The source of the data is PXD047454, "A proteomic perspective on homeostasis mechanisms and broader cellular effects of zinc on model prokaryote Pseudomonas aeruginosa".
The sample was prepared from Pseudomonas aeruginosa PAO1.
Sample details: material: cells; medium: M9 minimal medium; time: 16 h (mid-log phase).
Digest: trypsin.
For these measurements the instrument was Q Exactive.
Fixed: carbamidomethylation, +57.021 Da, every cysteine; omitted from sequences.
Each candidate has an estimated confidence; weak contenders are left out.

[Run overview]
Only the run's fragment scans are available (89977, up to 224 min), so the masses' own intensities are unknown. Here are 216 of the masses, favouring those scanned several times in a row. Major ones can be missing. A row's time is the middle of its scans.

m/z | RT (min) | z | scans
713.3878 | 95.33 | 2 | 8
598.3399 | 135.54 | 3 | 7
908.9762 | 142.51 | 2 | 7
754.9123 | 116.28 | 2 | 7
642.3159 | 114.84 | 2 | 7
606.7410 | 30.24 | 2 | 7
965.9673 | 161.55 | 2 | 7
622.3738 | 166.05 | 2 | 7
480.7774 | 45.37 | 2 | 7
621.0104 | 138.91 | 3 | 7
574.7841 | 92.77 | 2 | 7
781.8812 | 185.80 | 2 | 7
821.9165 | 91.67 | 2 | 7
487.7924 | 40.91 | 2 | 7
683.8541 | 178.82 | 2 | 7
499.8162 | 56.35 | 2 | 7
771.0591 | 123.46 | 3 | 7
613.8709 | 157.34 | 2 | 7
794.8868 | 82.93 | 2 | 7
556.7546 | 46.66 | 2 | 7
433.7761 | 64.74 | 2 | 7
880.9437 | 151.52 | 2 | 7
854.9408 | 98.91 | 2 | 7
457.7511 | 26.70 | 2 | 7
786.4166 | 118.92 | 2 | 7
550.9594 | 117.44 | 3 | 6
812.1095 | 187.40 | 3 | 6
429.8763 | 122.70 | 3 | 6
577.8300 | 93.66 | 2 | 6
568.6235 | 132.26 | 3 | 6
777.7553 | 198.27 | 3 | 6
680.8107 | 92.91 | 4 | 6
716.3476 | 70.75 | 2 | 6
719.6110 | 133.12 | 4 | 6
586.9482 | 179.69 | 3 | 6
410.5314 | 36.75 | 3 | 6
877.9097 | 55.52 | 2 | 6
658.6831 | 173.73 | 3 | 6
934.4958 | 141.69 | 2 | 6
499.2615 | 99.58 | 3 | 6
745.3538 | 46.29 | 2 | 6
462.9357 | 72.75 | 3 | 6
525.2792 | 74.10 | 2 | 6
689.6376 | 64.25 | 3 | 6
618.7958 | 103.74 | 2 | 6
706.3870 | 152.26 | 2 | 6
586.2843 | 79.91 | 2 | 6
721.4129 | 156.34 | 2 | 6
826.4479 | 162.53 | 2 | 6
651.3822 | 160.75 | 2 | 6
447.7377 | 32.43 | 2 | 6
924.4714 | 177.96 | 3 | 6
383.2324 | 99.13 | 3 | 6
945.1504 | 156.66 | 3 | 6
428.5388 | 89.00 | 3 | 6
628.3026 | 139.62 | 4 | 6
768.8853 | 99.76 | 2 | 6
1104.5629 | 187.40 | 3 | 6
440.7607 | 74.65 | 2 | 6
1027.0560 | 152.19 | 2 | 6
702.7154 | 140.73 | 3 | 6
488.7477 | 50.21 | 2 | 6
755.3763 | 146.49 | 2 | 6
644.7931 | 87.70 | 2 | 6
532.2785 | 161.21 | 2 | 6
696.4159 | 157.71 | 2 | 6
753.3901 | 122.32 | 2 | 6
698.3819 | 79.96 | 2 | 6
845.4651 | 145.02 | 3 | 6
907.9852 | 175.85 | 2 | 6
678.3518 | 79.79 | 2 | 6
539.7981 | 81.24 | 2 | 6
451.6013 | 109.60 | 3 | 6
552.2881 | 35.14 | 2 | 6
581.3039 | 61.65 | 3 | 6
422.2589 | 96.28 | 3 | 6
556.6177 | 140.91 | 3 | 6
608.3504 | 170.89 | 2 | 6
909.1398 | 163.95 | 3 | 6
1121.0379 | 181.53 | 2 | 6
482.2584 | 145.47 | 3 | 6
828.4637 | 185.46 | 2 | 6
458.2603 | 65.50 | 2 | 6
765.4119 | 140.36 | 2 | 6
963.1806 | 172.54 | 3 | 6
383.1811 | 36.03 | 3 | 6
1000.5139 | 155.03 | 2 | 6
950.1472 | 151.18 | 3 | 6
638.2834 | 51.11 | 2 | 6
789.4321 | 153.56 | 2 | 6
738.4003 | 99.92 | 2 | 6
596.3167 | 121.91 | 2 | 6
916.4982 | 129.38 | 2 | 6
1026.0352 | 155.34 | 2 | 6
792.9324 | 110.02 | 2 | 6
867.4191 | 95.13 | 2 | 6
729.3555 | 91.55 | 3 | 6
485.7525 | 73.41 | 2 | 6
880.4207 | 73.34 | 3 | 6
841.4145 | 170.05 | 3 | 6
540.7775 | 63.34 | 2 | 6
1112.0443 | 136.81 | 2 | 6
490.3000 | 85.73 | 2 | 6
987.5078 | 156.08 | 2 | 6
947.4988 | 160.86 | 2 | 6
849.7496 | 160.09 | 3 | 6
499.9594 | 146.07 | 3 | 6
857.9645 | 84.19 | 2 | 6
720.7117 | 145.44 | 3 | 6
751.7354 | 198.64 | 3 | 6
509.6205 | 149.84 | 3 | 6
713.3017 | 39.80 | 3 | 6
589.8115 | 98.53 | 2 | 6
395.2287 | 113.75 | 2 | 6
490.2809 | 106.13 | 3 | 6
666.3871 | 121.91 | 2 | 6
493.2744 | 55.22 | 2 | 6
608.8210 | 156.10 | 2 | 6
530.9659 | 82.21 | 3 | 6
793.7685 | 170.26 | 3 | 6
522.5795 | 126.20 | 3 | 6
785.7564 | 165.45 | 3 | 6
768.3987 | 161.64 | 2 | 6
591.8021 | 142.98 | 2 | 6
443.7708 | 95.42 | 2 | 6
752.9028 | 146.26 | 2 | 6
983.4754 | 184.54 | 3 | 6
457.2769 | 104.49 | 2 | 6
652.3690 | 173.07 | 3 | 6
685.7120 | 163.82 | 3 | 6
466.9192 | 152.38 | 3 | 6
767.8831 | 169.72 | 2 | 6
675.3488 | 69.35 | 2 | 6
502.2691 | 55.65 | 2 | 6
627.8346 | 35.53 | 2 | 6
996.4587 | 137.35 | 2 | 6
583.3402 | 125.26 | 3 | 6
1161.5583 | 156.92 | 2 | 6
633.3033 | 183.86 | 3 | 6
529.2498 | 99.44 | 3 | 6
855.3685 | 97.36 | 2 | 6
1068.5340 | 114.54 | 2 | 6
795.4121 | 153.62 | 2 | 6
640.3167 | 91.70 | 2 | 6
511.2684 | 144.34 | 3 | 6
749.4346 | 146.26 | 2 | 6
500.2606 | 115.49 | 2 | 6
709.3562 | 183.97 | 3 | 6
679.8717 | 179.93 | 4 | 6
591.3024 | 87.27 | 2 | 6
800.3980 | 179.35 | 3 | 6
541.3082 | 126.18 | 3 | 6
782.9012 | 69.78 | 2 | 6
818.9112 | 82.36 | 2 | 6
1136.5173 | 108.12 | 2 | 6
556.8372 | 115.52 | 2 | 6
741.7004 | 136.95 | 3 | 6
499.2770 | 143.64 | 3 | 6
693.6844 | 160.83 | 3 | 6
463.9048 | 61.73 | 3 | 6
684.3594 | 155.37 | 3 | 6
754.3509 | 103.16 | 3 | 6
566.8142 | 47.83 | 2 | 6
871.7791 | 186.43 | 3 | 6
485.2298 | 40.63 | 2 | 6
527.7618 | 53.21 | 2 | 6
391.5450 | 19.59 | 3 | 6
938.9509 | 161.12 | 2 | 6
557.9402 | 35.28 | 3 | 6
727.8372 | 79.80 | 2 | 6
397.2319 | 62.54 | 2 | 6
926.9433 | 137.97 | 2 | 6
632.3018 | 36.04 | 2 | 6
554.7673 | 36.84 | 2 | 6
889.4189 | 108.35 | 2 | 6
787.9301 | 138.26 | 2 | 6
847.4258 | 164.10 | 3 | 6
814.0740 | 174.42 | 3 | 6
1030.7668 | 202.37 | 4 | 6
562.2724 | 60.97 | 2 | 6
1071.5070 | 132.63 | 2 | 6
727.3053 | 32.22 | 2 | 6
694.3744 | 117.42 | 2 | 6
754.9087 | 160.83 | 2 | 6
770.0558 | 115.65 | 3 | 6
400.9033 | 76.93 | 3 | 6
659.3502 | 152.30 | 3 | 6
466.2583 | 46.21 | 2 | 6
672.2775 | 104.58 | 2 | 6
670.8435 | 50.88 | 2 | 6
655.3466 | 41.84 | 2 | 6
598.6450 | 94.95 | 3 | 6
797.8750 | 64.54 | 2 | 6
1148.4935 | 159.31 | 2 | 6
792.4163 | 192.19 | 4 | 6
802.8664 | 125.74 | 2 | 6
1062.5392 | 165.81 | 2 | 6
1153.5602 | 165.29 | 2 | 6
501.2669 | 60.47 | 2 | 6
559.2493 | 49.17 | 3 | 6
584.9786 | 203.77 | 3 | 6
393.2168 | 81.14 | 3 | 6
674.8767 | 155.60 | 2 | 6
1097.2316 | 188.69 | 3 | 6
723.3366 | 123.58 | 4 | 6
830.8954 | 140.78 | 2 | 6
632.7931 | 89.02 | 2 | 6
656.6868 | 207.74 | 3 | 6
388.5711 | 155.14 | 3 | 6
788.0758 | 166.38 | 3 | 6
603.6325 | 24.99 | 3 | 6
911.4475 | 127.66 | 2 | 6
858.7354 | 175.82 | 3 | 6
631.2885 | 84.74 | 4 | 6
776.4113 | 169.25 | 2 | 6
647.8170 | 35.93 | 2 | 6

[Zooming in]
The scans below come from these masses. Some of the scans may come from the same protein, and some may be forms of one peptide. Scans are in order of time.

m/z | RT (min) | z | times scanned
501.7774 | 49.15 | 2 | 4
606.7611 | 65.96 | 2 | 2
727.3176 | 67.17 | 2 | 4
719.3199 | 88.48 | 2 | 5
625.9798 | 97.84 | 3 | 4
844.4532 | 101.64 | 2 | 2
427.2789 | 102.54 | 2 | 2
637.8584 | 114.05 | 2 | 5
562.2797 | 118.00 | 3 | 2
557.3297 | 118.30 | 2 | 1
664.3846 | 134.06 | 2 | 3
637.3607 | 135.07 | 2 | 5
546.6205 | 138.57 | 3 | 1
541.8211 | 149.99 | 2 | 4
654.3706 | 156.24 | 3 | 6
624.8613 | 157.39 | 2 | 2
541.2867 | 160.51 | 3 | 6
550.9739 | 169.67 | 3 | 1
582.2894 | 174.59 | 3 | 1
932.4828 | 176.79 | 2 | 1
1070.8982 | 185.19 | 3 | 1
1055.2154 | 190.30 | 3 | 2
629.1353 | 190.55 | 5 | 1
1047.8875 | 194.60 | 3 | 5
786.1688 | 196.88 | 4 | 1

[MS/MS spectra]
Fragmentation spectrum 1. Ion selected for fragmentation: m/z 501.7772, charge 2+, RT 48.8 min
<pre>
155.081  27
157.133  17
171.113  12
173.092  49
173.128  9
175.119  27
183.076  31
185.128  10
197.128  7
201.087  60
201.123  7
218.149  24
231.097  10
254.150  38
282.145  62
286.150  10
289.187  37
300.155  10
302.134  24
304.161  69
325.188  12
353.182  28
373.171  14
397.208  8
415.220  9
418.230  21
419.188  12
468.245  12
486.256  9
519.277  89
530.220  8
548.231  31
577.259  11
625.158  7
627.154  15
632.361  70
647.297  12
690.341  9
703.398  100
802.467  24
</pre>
Peak annotations: 703.398: y7; 519.277: y5; 632.361: y6; 282.145: b3-H2O; 201.087: b2; 173.092: a2; 289.187: y3; 183.076: b2-H2O; 353.182: b4-H2O; 218.149: y2; 802.467: y8; 302.134: int. TEA; 418.230: y4; 157.133: int. AL-CO; 373.171: int. TEAA; 171.113: int. AV; 185.128: int. AL; 300.155: b3; 231.097: int. TE; 415.220: int. ALTE; 201.123: y2-NH3
ID: EAVALTEAAK [very strong, 99%]

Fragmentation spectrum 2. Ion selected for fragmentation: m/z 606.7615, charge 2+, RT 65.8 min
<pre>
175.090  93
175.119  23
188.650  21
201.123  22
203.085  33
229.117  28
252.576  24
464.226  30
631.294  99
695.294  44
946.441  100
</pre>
Peak annotations: 946.441: y9-CH4SO; 631.294: y6-CH4SO; 175.090: a2; 695.294: y6; 203.085: b2; 464.226: y4; 229.117: int. DL; 175.119: y1; 201.123: int. DL-CO
ID: AMSDLCAAAM[+15.9949]R [strong, 90%]

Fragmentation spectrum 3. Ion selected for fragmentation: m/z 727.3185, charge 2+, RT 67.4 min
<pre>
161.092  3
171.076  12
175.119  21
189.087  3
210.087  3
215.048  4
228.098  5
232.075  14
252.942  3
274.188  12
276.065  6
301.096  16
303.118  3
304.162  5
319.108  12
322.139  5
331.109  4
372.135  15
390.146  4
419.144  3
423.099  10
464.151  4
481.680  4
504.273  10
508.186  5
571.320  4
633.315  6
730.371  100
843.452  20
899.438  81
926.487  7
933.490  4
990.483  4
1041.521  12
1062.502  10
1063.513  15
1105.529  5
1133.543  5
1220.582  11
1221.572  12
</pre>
Peak annotations: 730.371: y6; 175.119: y1; 843.452: y7; 171.076: b2-H2O; 1041.521: y9-CH4SO; 423.099: int. CDM[+15.9949]; 504.273: y4; 926.487: y8-CH4SO; 276.065: int. CD; 633.315: y5; 1105.529: y9; 304.162: y2; 990.483: y8; 331.109: b3-H2O; 464.151: b4; 161.092: a2; 189.087: b2
ID: TSCDM[+15.9949]LPETVER [very strong, 99%]
Likely interfering peptide: ACSAYPACAPEVR (2+), giving 232.075: b2; 274.188: y2; 319.108: b3; 390.146: b4; 571.320: y5; 899.438: y8; 1062.502: y9; 1133.543: y10

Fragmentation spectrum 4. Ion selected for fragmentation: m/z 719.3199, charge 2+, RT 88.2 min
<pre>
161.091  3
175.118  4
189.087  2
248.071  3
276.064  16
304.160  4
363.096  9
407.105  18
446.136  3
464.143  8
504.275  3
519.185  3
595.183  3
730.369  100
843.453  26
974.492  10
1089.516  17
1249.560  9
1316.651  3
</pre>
Against scan 3, the neutral mass is about 16.00 Da lighter. The peaks in common include scan 3's b2, b4, y1, y2, y4, y6 and y7. Shifted by that mass: scan 3's y8 to 974.492, y9 to 1089.516.
Peak annotations: 730.369: y6; 843.453: y7; 407.105: int. CDM; 1089.516: y9; 276.064: int. CD; 974.492: y8; 1249.560: y10; 363.096: int. SCD; 464.143: b4; 175.118: y1; 304.160: y2; 504.275: y4; 161.091: a2; 248.071: int. SC; 446.136: b4-H2O; 595.183: b5; 189.087: b2
ID: TSCDMLPETVER [very strong, 99%]

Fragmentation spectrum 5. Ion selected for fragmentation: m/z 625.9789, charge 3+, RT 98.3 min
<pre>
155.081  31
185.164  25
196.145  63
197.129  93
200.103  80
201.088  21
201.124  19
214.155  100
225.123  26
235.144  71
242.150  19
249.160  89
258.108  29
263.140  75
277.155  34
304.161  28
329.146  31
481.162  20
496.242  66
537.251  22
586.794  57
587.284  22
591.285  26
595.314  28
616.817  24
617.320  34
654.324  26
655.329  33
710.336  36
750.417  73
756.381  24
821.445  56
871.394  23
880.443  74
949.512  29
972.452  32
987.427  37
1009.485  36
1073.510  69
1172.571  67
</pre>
Peak annotations: 200.103: b3; 1073.510: y9; 1172.571: y10; 586.794: y10++; 655.329: y5; 972.452: y8; 329.146: b4; 258.108: int. GAE; 591.285: b6; 756.381: y6; 871.394: y7; 537.251: y9++
ID: AGAEVYIVTTDTHFSHK [very strong, 99%]

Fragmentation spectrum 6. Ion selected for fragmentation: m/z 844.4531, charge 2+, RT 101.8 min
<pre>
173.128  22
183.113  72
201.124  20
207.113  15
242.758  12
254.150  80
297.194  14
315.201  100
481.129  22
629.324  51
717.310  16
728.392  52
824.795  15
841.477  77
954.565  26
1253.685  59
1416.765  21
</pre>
Peak annotations: 315.201: y3; 254.150: b3-H2O; 841.477: y8; 183.113: b2-H2O; 1253.685: y12; 728.392: y7; 629.324: y6; 954.565: y9; 173.128: a2; 1416.765: y13; 201.124: b2; 717.310: b7-NH3; 297.194: y3-H2O
ID: VTAYGNQLIVNAEPAK [very strong, 99%]

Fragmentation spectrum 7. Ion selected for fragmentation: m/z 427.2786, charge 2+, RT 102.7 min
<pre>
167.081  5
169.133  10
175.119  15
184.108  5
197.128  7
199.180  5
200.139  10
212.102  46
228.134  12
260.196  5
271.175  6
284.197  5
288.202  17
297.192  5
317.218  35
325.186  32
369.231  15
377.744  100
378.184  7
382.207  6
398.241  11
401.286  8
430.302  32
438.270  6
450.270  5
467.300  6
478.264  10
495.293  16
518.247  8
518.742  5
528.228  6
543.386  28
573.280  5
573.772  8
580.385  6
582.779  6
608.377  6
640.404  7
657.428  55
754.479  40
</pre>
Peak annotations: 377.744: y7++; 657.428: y6; 212.102: int. PN; 754.479: y7; 317.218: y3; 430.302: y4; 325.186: int. PNI; 543.386: y5; 495.293: int. PNIIG; 369.231: y7-NH3++; 228.134: int. NI; 398.241: int. NIIG; 169.133: a2; 200.139: int. NI-CO; 197.128: b2; 640.404: y6-NH3; 438.270: int. PNII; 608.377: int. PNIIGI; 260.196: y2; 184.108: int. PN-CO; 284.197: int. IIG
ID: VPNIIGIK [very strong, 99%]

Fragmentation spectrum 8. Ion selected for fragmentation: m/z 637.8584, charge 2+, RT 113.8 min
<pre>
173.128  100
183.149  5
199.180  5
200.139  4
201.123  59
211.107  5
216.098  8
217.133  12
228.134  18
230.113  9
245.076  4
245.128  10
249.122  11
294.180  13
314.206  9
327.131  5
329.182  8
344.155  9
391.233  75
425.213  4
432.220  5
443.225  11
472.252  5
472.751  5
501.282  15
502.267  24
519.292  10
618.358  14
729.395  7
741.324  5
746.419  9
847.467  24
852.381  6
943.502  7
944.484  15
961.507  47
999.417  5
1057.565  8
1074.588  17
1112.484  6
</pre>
Peak annotations: 173.128: a2; 391.233: y3; 201.123: b2; 961.507: y8; 502.267: y4-NH3; 847.467: y7; 228.134: int. IN; 1074.588: y9; 944.484: y8-NH3; 501.282: y4-H2O; 618.358: y5; 294.180: y2; 217.133: int. PF-CO; 443.225: int. NTQV; 245.128: int. PF; 519.292: y4; 746.419: y6; 314.206: b3; 230.113: int. TQ; 344.155: int. NTQ; 216.098: int. NT; 1057.565: y9-NH3; 329.182: int. INT; 729.395: y6-NH3; 943.502: y8-H2O; 472.751: y8-H2O++ iso1; 472.252: y8-H2O++; 200.139: int. IN-CO
ID: SLINTQVQPFK [very strong, 99%]

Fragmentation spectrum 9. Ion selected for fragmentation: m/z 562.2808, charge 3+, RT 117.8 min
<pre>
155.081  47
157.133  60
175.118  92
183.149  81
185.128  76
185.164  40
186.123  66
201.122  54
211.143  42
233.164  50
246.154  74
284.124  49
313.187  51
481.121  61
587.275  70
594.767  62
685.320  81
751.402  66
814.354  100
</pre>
Peak annotations: 814.354: y7; 175.118: y1; 685.320: y6; 185.128: b2; 594.767: y11++; 157.133: a2; 313.187: b3
ID: LAQALTAAMEGVGHCR [strong, 90%]

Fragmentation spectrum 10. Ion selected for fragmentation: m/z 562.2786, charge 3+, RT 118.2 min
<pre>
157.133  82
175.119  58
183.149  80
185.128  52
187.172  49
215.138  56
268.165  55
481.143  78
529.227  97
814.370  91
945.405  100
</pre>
Same precursor as scan 9 and at about the same time. The peaks in common include that scan's b2, y1 and y7.
Peak annotations: 945.405: y8; 529.227: y4; 814.370: y7; 157.133: a2; 175.119: y1; 215.138: int. LT; 185.128: b2
ID: LAQALTAAMEGVGHCR [strong, 90%]

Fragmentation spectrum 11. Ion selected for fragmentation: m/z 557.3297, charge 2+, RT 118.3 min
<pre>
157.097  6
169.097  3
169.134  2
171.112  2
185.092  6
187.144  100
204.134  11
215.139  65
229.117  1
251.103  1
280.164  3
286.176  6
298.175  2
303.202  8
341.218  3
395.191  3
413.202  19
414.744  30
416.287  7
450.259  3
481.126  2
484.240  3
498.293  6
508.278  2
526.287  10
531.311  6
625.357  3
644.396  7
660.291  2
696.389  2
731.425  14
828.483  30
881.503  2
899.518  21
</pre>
Peak annotations: 187.144: a2; 215.139: b2; 828.483: y8; 414.744: y8++; 899.518: y9; 413.202: int. PSLD; 731.425: y7; 204.134: y2; 526.287: int. PSLDL; 303.202: y3; 644.396: y6; 416.287: y4; 531.311: y5; 185.092: int. PS; 157.097: int. VG; 498.293: y10-NH3++; 286.176: b3; 625.357: int. PSLDLV; 280.164: int. PSL-H2O; 169.097: int. AP; 450.259: y9++; 881.503: y9-H2O; 298.175: int. PSL; 229.117: int. LD
ID: TLAPSLDLVGK [very strong, 99%]

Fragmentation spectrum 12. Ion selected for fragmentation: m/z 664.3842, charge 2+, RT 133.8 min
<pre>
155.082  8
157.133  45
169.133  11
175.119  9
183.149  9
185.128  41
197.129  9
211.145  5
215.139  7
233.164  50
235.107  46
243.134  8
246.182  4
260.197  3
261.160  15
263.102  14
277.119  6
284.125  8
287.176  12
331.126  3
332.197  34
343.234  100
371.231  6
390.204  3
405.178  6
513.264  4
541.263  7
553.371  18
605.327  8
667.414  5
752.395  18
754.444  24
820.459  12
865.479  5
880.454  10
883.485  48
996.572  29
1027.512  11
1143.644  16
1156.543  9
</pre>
Peak annotations: 343.234: y3; 233.164: int. LF-CO; 883.485: y8; 157.133: a2; 185.128: b2; 332.197: b3; 996.572: y9; 754.444: y7; 553.371: y5; 1143.644: y10; 261.160: int. LF; 169.133: int. PV-CO; 197.129: int. PV; 183.149: int. PI-CO; 243.134: int. IE; 215.139: int. IE-CO; 211.145: int. PI; 865.479: y8-H2O; 667.414: y6; 246.182: y2; 331.126: int. ESN; 390.204: int. FIE
ID: ALFIESNPIPVK [very strong, 99%]

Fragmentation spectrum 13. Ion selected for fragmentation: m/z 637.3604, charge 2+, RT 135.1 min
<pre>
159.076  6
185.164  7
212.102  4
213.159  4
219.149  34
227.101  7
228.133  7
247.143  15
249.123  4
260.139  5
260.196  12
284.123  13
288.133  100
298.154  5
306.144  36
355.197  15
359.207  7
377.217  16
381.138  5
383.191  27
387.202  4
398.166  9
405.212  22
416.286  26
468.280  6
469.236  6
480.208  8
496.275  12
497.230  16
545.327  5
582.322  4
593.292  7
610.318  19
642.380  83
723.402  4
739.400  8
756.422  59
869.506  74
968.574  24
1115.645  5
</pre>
Peak annotations: 288.133: b3-H2O; 642.380: y6; 869.506: y8; 756.422: y7; 306.144: b3; 219.149: int. FV-CO; 383.191: int. PEGV; 416.286: y4; 968.574: y9; 405.212: b4; 377.217: a4; 247.143: int. FV; 284.123: int. PEG; 496.275: int. PEGVI; 260.196: y2; 398.166: int. NPEG; 739.400: y7-NH3; 227.101: int. PE; 228.133: int. IN; 185.164: int. VI-CO; 159.076: b2; 1115.645: y10; 545.327: y5; 249.123: int. TF; 387.202: b4-H2O; 213.159: int. VI; 212.102: int. NP
ID: GTFVINPEGVIK [very strong, 99%]

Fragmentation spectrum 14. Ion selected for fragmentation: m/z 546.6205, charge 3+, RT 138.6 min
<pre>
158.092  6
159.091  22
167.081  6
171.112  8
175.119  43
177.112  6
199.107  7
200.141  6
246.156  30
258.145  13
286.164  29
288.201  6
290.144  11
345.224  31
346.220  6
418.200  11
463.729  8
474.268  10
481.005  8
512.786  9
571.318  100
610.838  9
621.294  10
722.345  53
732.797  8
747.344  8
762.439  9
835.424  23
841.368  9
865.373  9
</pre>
Peak annotations: 571.318: y5; 175.119: y1; 345.224: y3; 286.164: y5++; 159.091: imm W; 474.268: y4; 841.368: b7; 171.112: int. GL; 288.201: y2; 158.092: y1-NH3
ID: WALHEM[+15.9949]GLIPEGIR [strong, 90%]

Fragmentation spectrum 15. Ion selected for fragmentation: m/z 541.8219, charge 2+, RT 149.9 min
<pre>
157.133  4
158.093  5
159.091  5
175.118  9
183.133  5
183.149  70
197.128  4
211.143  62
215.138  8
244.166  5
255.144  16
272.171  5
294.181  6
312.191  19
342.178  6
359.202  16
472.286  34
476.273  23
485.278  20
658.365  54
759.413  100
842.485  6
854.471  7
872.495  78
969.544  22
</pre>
Peak annotations: 759.413: y6; 872.495: y7; 183.149: a2; 211.143: b2; 658.365: y5; 472.286: y4; 476.273: y8-H2O++; 969.544: y8; 485.278: y8++; 312.191: int. PLT; 359.202: y3; 255.144: y2-NH3; 175.118: y1; 215.138: int. LT; 294.181: int. PLT-H2O; 342.178: y3-NH3; 158.093: y1-NH3; 159.091: imm W; 272.171: y2; 197.128: int. LT-H2O
ID: LPLTWLSPR [very strong, 99%]

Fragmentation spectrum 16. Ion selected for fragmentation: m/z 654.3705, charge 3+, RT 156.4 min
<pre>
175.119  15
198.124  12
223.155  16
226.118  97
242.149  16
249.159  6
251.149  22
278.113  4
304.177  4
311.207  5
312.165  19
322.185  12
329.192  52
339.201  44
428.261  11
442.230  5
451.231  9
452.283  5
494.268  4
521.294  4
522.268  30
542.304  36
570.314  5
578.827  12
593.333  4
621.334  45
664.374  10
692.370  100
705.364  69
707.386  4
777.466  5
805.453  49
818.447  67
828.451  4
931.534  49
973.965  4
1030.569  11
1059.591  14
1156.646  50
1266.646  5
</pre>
Peak annotations: 692.370: b7; 226.118: b4++; 705.364: y6; 818.447: y7; 329.192: y3; 1156.646: y10; 931.534: y8; 805.453: b8; 621.334: b6; 339.201: int. IPQ; 542.304: y5; 522.268: b5; 251.149: b2; 312.165: y3-NH3; 223.155: a2; 242.149: int. QI; 175.119: y1; 1059.591: y9; 322.185: b3; 578.827: y10++; 428.261: y4; 1030.569: b10; 664.374: a7; 451.231: b4; 452.283: int. IPQI; 570.314: y10-NH3++; 304.177: b3-H2O; 494.268: a5; 278.113: int. YN
ID: HIAEAVAIPQILYNVPGR [very strong, 99%]

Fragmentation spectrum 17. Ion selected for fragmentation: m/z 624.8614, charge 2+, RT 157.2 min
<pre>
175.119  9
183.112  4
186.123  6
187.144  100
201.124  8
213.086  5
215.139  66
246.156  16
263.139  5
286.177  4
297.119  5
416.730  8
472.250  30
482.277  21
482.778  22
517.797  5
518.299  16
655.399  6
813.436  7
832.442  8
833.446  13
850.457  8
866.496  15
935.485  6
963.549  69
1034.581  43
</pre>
Peak annotations: 187.144: a2; 963.549: y9; 215.139: b2; 1034.581: y10; 482.778: y9++ iso1; 482.277: y9++; 866.496: y8; 833.446: b8; 201.124: int. SL; 186.123: int. GK; 517.797: y10++; 286.177: b3; 183.112: int. SL-H2O
ID: TLAPSLDLVGKI + a sodium ion in place of a proton (+21.982 Da) (site open) [weak, 40%] or anything else [weak, 60%]

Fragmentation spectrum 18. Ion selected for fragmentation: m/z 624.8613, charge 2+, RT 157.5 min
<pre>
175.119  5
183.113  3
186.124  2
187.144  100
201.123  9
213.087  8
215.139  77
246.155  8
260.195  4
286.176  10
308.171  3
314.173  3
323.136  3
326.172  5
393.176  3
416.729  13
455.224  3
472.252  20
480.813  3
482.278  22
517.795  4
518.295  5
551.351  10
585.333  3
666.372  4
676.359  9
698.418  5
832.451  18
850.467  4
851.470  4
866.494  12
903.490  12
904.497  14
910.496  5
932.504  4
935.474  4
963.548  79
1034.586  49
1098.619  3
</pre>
Relative to scan 11, this peptide measures about 135.06 Da heavier. Recurring here: scan 11's b2 and b3. Shifted by that mass, divided by the ion's charge: that scan's y5 to 666.372 (y6 here), y7 to 866.494 (y8 here), y8 to 963.548 (y9 here), y8++ to 482.278 (y9++ here), y9 to 1034.586 (y10 here).
Peak annotations: 187.144: a2; 963.548: y9; 215.139: b2; 1034.586: y10; 482.278: y9++; 866.494: y8; 286.176: b3; 201.123: int. SL; 518.295: y10++ iso1; 517.795: y10++; 260.195: y2; 932.504: b9; 666.372: y6; 183.113: int. SL-H2O; 186.124: int. GK
ID: TLAPSLDLVGKI and a sodium ion in place of a proton (+21.982 Da), position not fixed by the fragments [strong, 90%]

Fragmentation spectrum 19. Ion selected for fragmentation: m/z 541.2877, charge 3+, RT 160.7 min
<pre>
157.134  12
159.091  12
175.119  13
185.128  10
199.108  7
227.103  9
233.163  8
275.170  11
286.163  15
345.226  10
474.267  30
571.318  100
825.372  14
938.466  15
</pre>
Compared with scan 14, this peptide measures about 16.00 Da lighter. The peaks in common include scan 14's y1, y3, y4, y5 and y5++. Moved by the same mass: that scan's b7 to 825.372.
Peak annotations: 571.318: y5; 474.267: y4; 286.163: y5++; 938.466: b8; 825.372: b7; 175.119: y1; 157.134: int. AL-CO; 159.091: imm W; 185.128: int. AL; 345.226: y3; 227.103: int. PE; 199.108: int. PE-CO
ID: WALHEMGLIPEGIR [strong, 90%]

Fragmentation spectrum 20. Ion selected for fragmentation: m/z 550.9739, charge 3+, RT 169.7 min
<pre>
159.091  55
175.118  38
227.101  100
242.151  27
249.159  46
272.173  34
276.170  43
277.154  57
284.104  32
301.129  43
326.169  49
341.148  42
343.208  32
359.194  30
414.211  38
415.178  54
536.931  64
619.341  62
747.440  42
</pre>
Peak annotations: nothing assigned
ID: none found

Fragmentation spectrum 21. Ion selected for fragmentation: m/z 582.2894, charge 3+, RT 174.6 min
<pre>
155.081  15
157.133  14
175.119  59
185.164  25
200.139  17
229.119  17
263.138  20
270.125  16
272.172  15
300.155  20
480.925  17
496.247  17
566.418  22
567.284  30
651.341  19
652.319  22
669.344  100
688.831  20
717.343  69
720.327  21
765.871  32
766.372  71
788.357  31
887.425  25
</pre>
Peak annotations: nothing assigned
ID: no confident match

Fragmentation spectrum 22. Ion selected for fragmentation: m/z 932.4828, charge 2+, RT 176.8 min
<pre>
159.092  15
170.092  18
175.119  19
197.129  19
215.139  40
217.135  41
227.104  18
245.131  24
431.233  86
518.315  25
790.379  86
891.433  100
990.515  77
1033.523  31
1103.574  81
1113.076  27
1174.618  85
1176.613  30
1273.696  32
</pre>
Peak annotations: 891.433: y8; 790.379: y7; 431.233: y4; 1174.618: y11; 1103.574: y10; 990.515: y9; 217.135: a2; 1273.696: y12; 245.131: b2; 175.119: y1
ID: MIAGSMVALVTPFDAQGR [strong, 90%]

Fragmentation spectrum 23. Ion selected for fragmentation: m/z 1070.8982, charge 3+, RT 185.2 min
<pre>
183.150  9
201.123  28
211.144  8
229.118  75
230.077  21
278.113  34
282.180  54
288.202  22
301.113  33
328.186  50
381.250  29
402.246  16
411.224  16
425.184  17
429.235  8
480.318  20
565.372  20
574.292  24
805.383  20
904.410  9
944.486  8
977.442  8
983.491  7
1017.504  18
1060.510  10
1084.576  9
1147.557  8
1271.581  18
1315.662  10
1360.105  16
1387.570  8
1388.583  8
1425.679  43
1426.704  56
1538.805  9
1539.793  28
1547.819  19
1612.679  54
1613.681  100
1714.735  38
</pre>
Peak annotations: nothing assigned
ID: no reliable match

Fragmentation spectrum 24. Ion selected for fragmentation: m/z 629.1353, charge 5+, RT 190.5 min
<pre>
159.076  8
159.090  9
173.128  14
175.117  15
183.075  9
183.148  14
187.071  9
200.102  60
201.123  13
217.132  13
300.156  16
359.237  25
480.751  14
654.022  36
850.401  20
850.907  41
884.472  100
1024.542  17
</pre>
Peak annotations: 884.472: y8; 200.102: b2; 359.237: y3; 300.156: int. EGL; 175.117: y1; 187.071: int. EG; 183.075: b2-NH3; 159.076: int. EG-CO
ID: AQFPLIGDPTHQLTNAFGVHIPEEGLALR [weak, 60%] or anything else [weak, 40%]

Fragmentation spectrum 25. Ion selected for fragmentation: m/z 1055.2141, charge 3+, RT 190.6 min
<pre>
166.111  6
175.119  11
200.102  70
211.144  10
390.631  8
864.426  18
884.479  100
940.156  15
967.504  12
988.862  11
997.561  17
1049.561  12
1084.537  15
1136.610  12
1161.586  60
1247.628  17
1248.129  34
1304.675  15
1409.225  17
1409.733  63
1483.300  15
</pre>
Peak annotations: 884.479: y8; 200.102: b2; 1248.129: y23++ iso1; 864.426: b8; 1247.628: y23++; 1409.225: y26++; 997.561: y9; 175.119: y1; 211.144: int. PL
ID: AQFPLIGDPTHQLTNAFGVHIPEEGLALR with a sodium ion in place of a proton (+21.982 Da) (unlocalised) [weak, 40%] or anything else [weak, 60%]

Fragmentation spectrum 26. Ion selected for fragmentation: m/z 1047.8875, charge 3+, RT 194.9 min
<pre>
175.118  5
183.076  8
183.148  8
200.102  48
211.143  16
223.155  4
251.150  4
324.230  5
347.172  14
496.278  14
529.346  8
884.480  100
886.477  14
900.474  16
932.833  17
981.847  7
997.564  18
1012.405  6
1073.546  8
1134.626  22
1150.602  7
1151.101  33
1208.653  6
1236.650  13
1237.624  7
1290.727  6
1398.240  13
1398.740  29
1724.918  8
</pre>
Peak annotations: 884.480: y8; 200.102: b2; 1398.740: y26++ iso1; 1134.626: y10; 997.564: y9; 211.143: int. PL; 347.172: b3; 496.278: int. PLIGD; 1398.240: y26++; 1236.650: y23++; 529.346: y5; 183.076: b2-NH3; 183.148: int. PL-CO; 1150.602: y21++; 1290.727: y12; 324.230: int. PLI; 175.118: y1; 251.150: int. HI; 223.155: int. HI-CO
ID: AQFPLIGDPTHQLTNAFGVHIPEEGLALR [strong, 90%]

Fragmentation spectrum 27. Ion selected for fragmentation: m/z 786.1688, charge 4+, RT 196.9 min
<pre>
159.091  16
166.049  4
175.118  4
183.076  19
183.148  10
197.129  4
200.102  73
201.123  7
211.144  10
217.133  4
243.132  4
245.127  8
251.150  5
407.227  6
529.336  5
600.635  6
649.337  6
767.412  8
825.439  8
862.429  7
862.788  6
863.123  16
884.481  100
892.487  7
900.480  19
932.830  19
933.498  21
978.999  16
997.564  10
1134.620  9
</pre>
Same neutral mass as scan 26, at another charge, but 2 min later. The peaks in common include that scan's b2, y1, y8, y9 and y10.
Peak annotations: 884.481: y8; 200.102: b2; 183.076: b2-NH3; 211.144: int. PL; 183.148: int. PL-CO; 997.564: y9; 1134.620: y10; 767.412: y21+++; 245.127: int. FP; 251.150: int. HI; 175.118: y1; 217.133: int. FP-CO
ID: AQFPLIGDPTHQLTNAFGVHIPEEGLALR [strong, 90%]

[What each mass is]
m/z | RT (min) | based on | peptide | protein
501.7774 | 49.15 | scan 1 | EAVALTEAAK | dapA
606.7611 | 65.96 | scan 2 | AMSDLCAAAM[+15.9949]R | dapA
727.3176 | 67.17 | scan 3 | TSCDM[+15.9949]LPETVER | dapA
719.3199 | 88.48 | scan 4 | TSCDMLPETVER | dapA
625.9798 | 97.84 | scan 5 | AGAEVYIVTTDTHFSHK | ahpC
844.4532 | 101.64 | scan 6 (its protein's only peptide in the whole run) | VTAYGNQLIVNAEPAK | Uncharacterized protein (Q9I0K5) (rests on one peptide)
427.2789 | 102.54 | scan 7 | VPNIIGIK | dapA
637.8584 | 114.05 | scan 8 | SLINTQVQPFK | ahpC
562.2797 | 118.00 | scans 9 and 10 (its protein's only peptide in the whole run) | LAQALTAAMEGVGHCR | recR (rests on one peptide)
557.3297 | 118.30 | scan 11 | TLAPSLDLVGK | ahpC
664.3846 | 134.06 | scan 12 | ALFIESNPIPVK | dapA
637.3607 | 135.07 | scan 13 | GTFVINPEGVIK | ahpC
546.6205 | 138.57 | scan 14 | WALHEM[+15.9949]GLIPEGIR | dapA
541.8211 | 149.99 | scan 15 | LPLTWLSPR | dapA
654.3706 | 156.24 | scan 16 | HIAEAVAIPQILYNVPGR | dapA
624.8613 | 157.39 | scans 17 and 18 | TLAPSLDLVGKI with a sodium ion in place of a proton (+21.982 Da) (unlocalised) | ahpC
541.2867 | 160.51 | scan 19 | WALHEMGLIPEGIR | dapA
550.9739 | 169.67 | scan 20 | no label | -
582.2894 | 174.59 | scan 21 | no label | -
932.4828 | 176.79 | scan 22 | MIAGSMVALVTPFDAQGR | dapA
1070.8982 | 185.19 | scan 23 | no label | -
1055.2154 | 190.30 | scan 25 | AQFPLIGDPTHQLTNAFGVHIPEEGLALR and a sodium ion in place of a proton (+21.982 Da), position not fixed by the fragments (only a guess) | ahpC, if the peptide is right
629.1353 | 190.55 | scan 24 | AQFPLIGDPTHQLTNAFGVHIPEEGLALR (uncertain) | ahpC, if the peptide is right
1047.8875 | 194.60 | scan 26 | AQFPLIGDPTHQLTNAFGVHIPEEGLALR | ahpC
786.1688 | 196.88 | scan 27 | AQFPLIGDPTHQLTNAFGVHIPEEGLALR | ahpC

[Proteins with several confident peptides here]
- Scans 1, 2, 3, 4, 7, 12, 14, 15, 16, 19 and 22: 9 peptides of 4-hydroxy-tetrahydrodipicolinate synthase (dapA, Q9I4W3). These scans cover residues 1-18, 84-93, 121-150, 154-161, 213-223 and 242-276 of its 292 residues.
- Scans 5, 8, 11, 13, 18, 26 and 27: 6 peptides of Alkyl hydroperoxide reductase C (ahpC, Q02UU0). These scans cover residues 2-12, 64-80, 92-132 and 176-187 of its 187 residues. Scans 17, 24 and 25 may belong here too.